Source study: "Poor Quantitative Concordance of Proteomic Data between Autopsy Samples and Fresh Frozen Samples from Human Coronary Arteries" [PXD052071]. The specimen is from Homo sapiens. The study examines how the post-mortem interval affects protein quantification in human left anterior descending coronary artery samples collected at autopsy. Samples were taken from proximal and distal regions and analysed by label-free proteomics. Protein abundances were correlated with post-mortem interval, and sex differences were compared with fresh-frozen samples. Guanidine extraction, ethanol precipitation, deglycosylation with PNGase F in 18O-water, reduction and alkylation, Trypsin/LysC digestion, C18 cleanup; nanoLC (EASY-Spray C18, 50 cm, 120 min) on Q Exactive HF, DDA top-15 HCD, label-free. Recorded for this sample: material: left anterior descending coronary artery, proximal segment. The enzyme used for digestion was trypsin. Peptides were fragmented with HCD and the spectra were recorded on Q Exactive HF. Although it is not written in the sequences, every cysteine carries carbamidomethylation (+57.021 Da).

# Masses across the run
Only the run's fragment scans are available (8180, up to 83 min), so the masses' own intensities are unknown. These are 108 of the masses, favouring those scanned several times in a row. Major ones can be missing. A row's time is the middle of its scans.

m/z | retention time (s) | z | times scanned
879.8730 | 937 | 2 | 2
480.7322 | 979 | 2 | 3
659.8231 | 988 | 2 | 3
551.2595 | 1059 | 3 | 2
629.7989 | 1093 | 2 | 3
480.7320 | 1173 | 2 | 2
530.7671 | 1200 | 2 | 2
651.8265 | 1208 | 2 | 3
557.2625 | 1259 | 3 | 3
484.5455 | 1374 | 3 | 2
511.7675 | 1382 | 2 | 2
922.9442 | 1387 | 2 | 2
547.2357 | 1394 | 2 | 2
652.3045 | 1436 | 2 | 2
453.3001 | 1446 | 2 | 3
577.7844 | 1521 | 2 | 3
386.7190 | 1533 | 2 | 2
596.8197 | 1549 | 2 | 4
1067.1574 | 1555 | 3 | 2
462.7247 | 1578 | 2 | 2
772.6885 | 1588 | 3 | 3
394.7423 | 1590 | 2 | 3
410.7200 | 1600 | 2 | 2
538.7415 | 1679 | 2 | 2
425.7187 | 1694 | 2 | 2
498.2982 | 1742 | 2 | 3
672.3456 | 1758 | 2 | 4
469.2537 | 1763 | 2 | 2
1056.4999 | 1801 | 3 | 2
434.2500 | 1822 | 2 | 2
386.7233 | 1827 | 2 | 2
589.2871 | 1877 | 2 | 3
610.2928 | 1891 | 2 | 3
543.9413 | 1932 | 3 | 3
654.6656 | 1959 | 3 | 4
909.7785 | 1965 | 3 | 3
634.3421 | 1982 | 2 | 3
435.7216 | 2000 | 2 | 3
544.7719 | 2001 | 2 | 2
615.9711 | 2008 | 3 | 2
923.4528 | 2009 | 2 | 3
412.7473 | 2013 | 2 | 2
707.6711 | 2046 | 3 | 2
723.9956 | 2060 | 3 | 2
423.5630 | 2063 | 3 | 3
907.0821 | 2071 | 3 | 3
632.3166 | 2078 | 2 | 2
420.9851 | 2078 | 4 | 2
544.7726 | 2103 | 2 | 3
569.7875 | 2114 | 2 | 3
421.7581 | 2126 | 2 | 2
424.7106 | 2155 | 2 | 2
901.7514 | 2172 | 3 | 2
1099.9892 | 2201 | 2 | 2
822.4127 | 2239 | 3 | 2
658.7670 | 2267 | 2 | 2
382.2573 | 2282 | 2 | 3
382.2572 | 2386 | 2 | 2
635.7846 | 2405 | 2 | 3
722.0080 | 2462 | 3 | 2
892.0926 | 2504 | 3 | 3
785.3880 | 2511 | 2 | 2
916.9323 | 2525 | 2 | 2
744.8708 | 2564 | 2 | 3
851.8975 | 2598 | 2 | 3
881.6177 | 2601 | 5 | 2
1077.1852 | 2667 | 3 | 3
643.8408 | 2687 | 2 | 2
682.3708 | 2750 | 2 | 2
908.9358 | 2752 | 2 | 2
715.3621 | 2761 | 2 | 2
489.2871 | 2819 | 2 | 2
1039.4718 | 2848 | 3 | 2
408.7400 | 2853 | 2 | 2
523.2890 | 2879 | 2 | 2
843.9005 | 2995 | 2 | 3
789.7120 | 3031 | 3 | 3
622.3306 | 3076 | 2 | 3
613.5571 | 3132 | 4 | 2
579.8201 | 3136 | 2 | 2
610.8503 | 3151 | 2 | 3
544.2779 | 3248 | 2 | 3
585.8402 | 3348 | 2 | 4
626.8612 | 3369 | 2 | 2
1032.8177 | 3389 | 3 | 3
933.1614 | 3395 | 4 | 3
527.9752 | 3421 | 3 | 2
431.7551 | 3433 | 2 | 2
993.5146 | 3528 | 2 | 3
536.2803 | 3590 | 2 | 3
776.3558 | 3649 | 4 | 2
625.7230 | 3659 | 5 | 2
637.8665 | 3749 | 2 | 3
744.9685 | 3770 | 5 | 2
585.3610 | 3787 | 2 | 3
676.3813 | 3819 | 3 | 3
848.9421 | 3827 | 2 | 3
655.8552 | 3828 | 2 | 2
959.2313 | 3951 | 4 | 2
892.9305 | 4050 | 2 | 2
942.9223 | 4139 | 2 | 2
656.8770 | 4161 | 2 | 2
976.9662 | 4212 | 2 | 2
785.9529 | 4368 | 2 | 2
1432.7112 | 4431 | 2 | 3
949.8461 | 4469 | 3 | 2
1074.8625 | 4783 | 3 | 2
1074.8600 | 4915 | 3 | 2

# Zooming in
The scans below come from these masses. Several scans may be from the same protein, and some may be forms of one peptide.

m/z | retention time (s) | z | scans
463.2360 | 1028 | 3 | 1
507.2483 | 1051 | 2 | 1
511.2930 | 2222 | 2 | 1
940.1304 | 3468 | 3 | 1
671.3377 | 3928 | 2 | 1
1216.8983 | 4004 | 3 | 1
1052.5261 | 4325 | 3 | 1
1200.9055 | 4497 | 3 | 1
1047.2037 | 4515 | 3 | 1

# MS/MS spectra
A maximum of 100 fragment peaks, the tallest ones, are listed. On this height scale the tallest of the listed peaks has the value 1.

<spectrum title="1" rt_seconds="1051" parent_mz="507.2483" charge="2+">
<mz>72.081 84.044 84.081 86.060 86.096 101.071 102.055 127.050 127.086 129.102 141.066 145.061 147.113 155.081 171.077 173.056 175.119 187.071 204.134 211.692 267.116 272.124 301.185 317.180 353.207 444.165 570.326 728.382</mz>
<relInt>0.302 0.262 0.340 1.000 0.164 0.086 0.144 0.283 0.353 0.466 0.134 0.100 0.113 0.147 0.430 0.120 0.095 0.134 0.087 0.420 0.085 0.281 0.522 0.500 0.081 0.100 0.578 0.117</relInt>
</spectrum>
Ion assignments: y1 +K = 147.11, y2 +G = 204.13, y3 +P = 301.19, y6 +P(ox)GV = 570.33, y8 +GT = 728.38, b2 +GD = 173.06, b5 +P(ox)GT = 444.17, y1-H2O = 129.10, a2 = 145.06, int P(ox)GT = 272.12, V immonium = 72.08, K-NH3 immonium = 84.08
Top hit: GDP(ox)GTP(ox)GVPGK
Match probability: 0.35
Competing matches: GDP(ox)GTPGVP(ox)GK, probability 0.35; none of these, probability 0.30
Too few site-determining ions to place the modification firmly.
From: Collagen alpha-1(IV) chain (COL4A1, P02462), if the peptide is right

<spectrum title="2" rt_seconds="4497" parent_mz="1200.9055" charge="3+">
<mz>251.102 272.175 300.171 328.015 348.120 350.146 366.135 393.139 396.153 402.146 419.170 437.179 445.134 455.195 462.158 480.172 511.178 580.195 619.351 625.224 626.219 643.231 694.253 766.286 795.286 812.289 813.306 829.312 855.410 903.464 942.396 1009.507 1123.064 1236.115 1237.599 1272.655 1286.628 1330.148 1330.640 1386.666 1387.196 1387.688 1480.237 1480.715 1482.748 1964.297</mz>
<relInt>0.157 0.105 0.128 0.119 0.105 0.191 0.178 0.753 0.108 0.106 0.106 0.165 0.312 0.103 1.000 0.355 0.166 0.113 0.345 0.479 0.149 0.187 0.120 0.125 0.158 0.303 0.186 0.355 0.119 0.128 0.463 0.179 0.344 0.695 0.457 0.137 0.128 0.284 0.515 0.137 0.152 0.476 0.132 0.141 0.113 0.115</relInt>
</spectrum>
Ion assignments: y5 = 619.35, y20++ = 1123.06, y22++ +PE = 1236.12, y23++ +T = 1286.63, y24++ +S = 1330.15, b3 +NDY = 393.14, b4 +S = 480.17, b5 +Y = 643.23, b6 +W = 829.31, b7 +L = 942.40, y11-NH3 = 1272.66, b4-H2O = 462.16, b5-H2O = 625.22, b6-NH3 = 812.29, int YS = 251.10, int WL-CO = 272.18, int WL = 300.17, int YW = 350.15, int SYW-H2O = 419.17, int SYW = 437.18, int PEPM = 455.20, y24++ isotope = 1330.64
Top hit: NDYSYWLSTPEPMPMSMAPITGENIRPFISR
Match probability: 0.90
From: Collagen alpha-1(IV) chain (COL4A1, P02462)

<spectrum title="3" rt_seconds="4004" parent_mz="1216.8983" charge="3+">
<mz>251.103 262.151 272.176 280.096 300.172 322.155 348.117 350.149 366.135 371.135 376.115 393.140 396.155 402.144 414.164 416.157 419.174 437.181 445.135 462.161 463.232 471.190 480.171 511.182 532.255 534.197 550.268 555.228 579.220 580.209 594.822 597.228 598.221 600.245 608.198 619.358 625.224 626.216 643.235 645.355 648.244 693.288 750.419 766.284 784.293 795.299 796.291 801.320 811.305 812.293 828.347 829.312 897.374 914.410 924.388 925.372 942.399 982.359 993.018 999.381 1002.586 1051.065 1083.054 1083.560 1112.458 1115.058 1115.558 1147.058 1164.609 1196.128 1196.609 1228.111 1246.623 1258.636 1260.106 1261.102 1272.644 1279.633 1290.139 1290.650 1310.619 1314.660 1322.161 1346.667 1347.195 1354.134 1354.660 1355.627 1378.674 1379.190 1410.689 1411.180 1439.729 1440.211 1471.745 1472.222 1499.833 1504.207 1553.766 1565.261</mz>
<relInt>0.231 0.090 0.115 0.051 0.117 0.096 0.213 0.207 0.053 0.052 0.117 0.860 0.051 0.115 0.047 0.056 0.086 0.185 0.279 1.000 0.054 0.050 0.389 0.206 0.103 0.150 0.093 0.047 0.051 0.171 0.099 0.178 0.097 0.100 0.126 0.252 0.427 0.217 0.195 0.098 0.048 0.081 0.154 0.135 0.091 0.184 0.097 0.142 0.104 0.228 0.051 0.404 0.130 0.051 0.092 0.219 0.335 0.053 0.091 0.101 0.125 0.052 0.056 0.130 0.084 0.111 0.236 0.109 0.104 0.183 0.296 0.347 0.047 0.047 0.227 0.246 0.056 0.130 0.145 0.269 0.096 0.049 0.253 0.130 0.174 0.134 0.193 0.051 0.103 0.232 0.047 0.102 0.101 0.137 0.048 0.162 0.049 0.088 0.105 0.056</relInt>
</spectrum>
Ion assignments: none
Top hit: unidentified

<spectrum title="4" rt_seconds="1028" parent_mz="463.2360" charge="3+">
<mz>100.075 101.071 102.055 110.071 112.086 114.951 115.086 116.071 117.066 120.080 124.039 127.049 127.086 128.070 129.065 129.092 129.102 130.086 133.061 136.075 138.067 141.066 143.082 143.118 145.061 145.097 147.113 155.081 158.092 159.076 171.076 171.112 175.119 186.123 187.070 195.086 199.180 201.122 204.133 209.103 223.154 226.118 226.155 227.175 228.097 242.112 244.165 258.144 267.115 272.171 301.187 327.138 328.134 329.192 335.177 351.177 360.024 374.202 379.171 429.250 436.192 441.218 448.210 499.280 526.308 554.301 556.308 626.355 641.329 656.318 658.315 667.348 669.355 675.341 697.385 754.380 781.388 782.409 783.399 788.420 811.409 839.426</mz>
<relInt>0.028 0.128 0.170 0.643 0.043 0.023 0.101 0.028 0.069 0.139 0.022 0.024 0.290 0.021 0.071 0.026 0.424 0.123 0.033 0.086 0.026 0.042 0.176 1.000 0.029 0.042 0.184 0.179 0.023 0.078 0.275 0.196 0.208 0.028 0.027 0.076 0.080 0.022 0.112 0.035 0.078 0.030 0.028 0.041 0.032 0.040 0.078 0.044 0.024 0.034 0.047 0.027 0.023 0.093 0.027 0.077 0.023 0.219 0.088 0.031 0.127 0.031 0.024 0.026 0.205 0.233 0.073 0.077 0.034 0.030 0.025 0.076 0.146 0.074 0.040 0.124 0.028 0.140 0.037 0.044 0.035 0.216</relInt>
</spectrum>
Ion assignments: y1 +K = 147.11, y2 +P = 244.17, y3 +G = 301.19, y5 +PT = 499.28, y6 +G = 556.31, y7 +P(ox) = 669.36, y7++ = 335.18, y8 +P(ox) = 782.41, y9 +G = 839.43, b2 +GL = 171.11, y1-H2O = 129.10, y1-NH3 = 130.09, y2-H2O = 226.16, a2 = 143.12, int P(ox)GA = 242.11, int P(ox)GAH = 379.17, int P(ox)GAHG = 436.19, H immonium = 110.07
Top hit: GLP(ox)GAHGP(ox)P(ox)GPTGPK
Match probability: 0.70
Competing matches: none of these, probability 0.30
From: Collagen alpha-2(VIII) chain (COL8A2, P25067), if the peptide is right

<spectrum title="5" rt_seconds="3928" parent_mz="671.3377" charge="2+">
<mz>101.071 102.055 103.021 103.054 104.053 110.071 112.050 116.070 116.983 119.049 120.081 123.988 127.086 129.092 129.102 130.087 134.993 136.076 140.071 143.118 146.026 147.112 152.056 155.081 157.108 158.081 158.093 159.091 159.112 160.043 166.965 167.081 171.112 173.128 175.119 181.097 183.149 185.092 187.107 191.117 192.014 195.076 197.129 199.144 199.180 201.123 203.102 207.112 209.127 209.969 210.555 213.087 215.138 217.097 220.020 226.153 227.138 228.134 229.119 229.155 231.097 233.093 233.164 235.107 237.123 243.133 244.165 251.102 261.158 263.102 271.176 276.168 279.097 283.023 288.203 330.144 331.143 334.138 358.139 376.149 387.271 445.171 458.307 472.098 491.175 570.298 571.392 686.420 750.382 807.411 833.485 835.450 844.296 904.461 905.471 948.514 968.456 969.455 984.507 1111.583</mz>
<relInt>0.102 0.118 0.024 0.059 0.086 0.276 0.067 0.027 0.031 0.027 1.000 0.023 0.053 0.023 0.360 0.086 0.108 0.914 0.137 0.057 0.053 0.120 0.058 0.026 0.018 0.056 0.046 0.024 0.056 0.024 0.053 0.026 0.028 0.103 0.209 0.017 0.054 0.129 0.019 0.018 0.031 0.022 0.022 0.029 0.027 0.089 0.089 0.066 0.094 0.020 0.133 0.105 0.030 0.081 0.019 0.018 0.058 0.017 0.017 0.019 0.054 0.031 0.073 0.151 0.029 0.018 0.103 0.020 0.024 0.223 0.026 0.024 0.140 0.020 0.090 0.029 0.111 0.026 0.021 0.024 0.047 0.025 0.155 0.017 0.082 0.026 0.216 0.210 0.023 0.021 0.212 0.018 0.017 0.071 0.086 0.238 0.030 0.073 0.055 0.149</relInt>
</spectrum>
Ion assignments: y1 +R = 175.12, y2 +L = 288.20, y3 +V = 387.27, y4 +A = 458.31, y5 +I = 571.39, y6 +D = 686.42, y7 +F = 833.49, y8 +D = 948.51, y9 +Y = 1111.58, b2 +ET = 231.10, y1-H2O = 157.11, y1-NH3 = 158.09, y2-NH3 = 271.18, b2-H2O = 213.09, b3-H2O = 376.15, b4-H2O = 491.18, a1 = 102.06, a2 = 203.10, int AV-CO = 143.12, int AV = 171.11, int DI-CO = 201.12, int DI = 229.12, int DF-CO = 235.11, int YD-CO = 251.10, int DF = 263.10, int YD = 279.10, F immonium = 120.08, Y immonium = 136.08
Top hit: ETYDFDIAVLR
Match probability: 0.99
From: Coagulation factor X (F10, P00742)

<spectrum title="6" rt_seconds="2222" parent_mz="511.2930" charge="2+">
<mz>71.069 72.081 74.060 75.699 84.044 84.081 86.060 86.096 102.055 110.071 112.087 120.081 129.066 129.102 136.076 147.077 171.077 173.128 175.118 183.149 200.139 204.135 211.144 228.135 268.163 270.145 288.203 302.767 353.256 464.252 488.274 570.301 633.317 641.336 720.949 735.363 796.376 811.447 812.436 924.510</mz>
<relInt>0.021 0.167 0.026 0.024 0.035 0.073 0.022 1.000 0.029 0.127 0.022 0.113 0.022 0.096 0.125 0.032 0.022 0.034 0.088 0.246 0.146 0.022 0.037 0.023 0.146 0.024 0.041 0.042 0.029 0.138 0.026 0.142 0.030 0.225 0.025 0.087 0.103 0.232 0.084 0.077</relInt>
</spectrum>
Ion assignments: y1 +R = 175.12, y5 = 641.34, y7 +GL = 811.45, b2 +LP = 211.14, b3 +G = 268.16, a2 = 183.15, E-H2O immonium = 84.04, L/I immonium = 86.10, E immonium = 102.06, H immonium = 110.07, R-NH3 immonium = 112.09
Top hit: LPGLELSHR
Match probability: 0.90
From: Mucosal addressin cell adhesion molecule 1 (MADCAM1, Q13477)

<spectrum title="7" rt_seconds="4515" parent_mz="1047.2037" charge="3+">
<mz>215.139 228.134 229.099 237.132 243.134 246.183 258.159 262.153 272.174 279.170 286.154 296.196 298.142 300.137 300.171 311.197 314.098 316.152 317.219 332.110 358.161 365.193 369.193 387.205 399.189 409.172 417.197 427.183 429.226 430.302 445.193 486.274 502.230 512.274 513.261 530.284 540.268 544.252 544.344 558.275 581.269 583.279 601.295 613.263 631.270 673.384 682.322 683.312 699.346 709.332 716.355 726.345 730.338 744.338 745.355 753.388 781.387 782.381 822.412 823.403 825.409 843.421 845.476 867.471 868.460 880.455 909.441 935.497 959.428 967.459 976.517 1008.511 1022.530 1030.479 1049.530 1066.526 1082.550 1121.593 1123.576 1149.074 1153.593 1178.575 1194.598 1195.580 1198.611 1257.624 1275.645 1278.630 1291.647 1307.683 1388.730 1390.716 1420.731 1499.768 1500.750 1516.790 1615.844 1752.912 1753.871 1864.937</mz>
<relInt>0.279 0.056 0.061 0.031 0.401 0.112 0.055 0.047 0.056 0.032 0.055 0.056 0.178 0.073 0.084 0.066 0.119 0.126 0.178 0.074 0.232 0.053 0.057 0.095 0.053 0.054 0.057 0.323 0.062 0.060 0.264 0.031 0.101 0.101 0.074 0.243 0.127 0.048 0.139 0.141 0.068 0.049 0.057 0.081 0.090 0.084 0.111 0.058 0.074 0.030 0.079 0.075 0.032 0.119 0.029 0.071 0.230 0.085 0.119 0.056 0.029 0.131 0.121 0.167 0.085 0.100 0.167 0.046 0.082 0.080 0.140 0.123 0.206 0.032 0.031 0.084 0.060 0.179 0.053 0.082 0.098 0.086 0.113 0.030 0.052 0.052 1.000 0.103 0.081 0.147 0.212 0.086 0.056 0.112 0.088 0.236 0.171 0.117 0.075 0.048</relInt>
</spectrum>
Ion assignments: y2 +VK = 246.18, y3 +A = 317.22, y4 +L = 430.30, y5 +N = 544.34, y6 +E = 673.38, y8 +TA = 845.48, y9 +M = 976.52, y11 +MA = 1178.58, y12 +P = 1275.65, y13 +L = 1388.73, y14 +Q = 1516.79, y15 +V = 1615.84, y16 +H = 1752.91, y21++ = 1149.07, y22++ +V = 1198.61, y23++ +W = 1291.65, b2 +LE = 243.13, b3 +D = 358.16, b4 +S = 445.19, b5 +L = 558.28, b7 +WV = 843.42, b16 = 1864.94, b19++ +PMA = 1082.55, y12-H2O = 1257.62, y14-NH3 = 1499.77, y16-NH3++ = 868.46, b4-H2O = 427.18, b5-H2O = 540.27, b6-H2O = 726.35, b7-H2O = 825.41, a2 = 215.14, a4 = 417.20, a5 = 530.28, int VQ = 228.13, int PM = 229.10, int HV = 237.13, int WV-CO = 258.16, int LW-CO = 272.17, int WV = 286.15, int DSL-H2O = 298.14, int PMA = 300.14, int LW = 300.17, int EDS-H2O = 314.10, int DSL = 316.15, int EDS = 332.11, int QHV = 365.19, int SLW-H2O = 369.19, int SLW = 387.21, int SLWV = 486.27, int DSLW = 502.23
Top hit: LEDSLWVSLTDQHVQLPMAMTAENLAVK
Match probability: 0.90
From: 3-ketoacyl-CoA thiolase, mitochondrial (ACAA2, P42765)

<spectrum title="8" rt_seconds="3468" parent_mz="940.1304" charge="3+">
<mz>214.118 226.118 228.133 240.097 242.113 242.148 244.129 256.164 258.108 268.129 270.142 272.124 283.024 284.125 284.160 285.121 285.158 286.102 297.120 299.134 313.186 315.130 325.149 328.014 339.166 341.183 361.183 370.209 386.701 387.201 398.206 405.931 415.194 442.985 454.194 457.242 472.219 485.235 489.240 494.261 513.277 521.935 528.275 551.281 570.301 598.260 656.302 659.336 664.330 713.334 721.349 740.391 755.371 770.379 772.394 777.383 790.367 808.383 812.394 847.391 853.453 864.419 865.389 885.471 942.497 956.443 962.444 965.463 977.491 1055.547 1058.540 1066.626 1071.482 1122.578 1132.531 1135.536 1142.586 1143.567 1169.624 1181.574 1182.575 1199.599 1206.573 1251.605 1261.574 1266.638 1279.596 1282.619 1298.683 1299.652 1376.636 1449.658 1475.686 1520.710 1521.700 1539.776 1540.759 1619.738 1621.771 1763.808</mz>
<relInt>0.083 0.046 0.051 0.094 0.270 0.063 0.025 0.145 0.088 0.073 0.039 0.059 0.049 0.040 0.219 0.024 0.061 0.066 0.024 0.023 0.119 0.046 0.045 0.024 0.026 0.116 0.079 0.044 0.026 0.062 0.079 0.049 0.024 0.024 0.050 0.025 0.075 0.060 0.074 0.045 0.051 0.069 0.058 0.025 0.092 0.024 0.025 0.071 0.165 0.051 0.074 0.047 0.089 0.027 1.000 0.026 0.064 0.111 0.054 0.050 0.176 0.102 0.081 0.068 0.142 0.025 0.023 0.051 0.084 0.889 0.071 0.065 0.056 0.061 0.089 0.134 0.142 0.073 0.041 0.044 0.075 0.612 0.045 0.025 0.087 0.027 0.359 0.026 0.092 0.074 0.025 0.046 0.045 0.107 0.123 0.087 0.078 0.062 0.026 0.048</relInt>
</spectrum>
Ion assignments: y5++ = 268.13, y9 = 977.49, y9++ = 489.24, y20++ = 1143.57, b2 +EQ = 258.11, b10 = 1299.65, b19++ = 1142.59, y15-H2O++ = 808.38, b2-H2O = 240.10, b16-NH3++ = 956.44
Top hit: EQKFYTFLKNSCPPTSELLGTSDR
Match probability: 0.60
Competing matches: none of these, probability 0.40
From: Glutathione peroxidase 3 (GPX3, P22352), if the peptide is right

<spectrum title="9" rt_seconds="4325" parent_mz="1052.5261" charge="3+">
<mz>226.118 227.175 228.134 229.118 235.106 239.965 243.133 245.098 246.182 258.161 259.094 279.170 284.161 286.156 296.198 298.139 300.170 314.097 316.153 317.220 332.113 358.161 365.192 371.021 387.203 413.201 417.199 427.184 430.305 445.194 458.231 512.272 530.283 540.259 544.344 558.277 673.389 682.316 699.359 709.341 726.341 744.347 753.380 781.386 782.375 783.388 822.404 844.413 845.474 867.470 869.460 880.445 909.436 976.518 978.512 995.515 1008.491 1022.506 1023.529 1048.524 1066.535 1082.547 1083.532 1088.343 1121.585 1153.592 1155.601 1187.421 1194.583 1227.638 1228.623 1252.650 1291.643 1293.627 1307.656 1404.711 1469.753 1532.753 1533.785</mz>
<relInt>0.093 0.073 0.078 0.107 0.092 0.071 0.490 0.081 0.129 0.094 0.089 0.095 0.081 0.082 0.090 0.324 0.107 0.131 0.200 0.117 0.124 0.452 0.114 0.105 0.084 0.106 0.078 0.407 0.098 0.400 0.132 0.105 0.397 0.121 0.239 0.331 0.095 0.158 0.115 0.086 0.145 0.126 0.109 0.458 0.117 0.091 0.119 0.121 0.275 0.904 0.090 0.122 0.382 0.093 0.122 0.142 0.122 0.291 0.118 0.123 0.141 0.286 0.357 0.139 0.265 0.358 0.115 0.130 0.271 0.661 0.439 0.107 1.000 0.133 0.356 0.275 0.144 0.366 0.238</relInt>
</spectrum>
Compared with scan 7, the neutral mass is about 15.97 Da heavier. Shared peaks include that scan's b5, b19++, y2, y3, y4, y5, y6 and y8. Moved by the same mass: that scan's y13 to 1404.71, y14 to 1532.75.
Ion assignments: y2 +VK = 246.18, y3 +A = 317.22, y4 +L = 430.31, y5 +N = 544.34, y6 +E = 673.39, y8 +TA = 845.47, y11 +MAM(ox) = 1194.58, y12 +P = 1291.64, y13 +L = 1404.71, y14 +Q = 1532.75, b2 +LE = 243.13, b3 +D = 358.16, b4 +S = 445.19, b5 +L = 558.28, b6 +W = 744.35, b19++ = 1082.55, y12-CH4SO = 1227.64, y19-NH3++ = 1048.52, b4-H2O = 427.18, b5-H2O = 540.26, b6-H2O = 726.34, a4 = 417.20, a5 = 530.28, int DSL-H2O = 298.14, int DSL = 316.15, int QHV = 365.19, int SLW = 387.20
Top hit: LEDSLWVSLTDQHVQLPMAM(ox)TAENLAVK
Match probability: 0.70
Competing matches: LEDSLWVSLTDQHVQLPM(ox)AMTAENLAVK, probability 0.30
Too few site-determining ions to place the modification firmly.
From: 3-ketoacyl-CoA thiolase, mitochondrial (ACAA2, P42765)

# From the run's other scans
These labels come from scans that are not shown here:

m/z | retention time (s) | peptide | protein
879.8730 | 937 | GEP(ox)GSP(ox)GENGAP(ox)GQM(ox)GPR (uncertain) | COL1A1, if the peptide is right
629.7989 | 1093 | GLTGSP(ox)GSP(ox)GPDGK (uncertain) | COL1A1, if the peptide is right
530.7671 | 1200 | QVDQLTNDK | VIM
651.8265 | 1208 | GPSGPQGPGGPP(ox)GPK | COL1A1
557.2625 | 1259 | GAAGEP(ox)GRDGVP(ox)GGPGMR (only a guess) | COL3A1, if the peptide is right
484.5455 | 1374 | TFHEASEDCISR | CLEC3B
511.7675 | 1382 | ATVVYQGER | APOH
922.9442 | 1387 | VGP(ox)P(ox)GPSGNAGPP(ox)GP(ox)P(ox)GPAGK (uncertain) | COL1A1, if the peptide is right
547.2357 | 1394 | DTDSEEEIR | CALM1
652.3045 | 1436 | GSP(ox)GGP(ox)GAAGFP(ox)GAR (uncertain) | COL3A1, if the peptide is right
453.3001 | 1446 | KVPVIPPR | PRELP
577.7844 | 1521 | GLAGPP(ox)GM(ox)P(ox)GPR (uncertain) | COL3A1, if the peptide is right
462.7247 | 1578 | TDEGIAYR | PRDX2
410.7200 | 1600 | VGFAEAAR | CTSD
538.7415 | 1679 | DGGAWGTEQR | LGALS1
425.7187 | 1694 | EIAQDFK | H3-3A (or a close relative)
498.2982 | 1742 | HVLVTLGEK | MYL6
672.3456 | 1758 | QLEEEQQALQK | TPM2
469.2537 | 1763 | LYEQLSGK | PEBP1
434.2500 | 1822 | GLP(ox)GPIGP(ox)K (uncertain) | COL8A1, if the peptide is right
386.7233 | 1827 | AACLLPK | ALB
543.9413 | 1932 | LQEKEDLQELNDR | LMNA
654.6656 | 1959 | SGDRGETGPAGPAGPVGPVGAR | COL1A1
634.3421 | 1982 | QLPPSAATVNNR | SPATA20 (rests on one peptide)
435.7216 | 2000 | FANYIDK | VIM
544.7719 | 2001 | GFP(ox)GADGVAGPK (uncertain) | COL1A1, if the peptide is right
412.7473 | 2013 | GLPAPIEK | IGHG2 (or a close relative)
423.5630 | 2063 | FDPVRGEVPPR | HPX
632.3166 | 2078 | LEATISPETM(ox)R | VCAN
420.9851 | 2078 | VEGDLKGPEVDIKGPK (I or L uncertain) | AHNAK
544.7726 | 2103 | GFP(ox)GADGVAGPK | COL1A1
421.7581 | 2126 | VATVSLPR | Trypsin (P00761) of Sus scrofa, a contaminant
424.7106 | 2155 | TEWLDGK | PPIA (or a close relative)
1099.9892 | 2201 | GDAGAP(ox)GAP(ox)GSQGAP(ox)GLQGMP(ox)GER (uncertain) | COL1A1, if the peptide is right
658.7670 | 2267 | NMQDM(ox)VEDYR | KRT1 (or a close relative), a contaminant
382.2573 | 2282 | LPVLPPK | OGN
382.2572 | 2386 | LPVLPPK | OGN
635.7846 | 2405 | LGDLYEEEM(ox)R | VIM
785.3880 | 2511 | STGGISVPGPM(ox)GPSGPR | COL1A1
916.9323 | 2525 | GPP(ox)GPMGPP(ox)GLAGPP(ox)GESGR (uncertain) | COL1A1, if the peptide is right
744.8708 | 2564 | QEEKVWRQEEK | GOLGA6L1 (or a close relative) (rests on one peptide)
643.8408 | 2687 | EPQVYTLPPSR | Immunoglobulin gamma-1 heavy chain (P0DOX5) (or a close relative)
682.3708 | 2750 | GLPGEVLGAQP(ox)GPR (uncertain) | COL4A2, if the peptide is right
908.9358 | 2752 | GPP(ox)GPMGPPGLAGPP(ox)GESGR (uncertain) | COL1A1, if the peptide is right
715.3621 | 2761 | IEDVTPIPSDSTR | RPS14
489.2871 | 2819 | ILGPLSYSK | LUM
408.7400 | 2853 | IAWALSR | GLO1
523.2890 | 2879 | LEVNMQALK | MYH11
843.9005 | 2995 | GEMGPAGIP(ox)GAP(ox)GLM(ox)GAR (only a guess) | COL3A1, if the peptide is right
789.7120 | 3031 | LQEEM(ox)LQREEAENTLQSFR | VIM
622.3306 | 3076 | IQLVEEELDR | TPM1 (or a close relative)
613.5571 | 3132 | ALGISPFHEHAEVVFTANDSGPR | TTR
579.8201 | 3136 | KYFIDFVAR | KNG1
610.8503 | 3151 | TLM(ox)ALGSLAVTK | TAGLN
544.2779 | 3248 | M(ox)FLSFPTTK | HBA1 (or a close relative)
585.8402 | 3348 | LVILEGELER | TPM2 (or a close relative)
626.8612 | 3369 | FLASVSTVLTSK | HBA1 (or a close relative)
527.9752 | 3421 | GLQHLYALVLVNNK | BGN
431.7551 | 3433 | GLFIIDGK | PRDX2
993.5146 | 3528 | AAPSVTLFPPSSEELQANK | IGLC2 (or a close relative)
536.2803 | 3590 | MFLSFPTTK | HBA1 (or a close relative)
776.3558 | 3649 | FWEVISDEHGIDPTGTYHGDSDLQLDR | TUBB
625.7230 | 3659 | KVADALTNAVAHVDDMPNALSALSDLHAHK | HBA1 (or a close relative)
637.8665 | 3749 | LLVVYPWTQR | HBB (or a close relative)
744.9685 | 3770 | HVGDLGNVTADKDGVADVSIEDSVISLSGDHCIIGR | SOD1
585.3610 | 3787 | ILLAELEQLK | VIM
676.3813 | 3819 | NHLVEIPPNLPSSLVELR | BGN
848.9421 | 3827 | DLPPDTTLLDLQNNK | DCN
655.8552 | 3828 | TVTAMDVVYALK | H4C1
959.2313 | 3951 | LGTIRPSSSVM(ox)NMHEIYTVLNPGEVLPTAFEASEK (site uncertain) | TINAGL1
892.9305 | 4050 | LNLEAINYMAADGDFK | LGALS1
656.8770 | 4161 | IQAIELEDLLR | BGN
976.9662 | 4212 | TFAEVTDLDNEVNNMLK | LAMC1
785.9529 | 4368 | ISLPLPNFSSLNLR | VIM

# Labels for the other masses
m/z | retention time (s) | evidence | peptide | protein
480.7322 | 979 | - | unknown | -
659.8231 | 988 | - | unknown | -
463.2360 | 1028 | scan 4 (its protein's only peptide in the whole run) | GLP(ox)GAHGP(ox)P(ox)GPTGPK (uncertain) | COL8A2, if the peptide is right (rests on one peptide)
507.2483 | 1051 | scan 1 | GDP(ox)GTP(ox)GVPGK (only a guess) | COL4A1, if the peptide is right
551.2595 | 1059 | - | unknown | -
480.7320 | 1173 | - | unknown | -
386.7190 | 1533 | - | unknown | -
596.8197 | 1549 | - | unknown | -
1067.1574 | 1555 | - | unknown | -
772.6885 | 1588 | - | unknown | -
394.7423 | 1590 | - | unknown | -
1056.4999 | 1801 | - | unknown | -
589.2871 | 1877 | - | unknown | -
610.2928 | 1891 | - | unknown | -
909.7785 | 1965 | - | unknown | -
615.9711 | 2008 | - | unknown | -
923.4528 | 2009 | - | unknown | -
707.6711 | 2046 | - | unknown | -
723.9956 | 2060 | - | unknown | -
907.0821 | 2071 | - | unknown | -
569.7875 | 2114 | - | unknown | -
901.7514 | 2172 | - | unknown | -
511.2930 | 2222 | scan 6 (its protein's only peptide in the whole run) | LPGLELSHR | MADCAM1 (rests on one peptide)
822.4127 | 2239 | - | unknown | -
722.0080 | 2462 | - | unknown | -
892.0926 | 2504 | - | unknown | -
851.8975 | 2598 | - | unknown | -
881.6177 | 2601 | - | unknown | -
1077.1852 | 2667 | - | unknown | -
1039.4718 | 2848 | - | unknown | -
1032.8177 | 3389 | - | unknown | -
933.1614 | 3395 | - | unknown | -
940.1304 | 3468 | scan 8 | EQKFYTFLKNSCPPTSELLGTSDR (uncertain) | GPX3, if the peptide is right
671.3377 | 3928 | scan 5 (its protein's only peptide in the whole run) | ETYDFDIAVLR | F10 (rests on one peptide)
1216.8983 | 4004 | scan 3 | unknown | -
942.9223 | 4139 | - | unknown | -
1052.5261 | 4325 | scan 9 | LEDSLWVSLTDQHVQLPMAM(ox)TAENLAVK (site uncertain) | ACAA2
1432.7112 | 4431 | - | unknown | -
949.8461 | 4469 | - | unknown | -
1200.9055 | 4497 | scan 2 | NDYSYWLSTPEPMPMSMAPITGENIRPFISR | COL4A1
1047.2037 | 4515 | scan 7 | LEDSLWVSLTDQHVQLPMAMTAENLAVK | ACAA2
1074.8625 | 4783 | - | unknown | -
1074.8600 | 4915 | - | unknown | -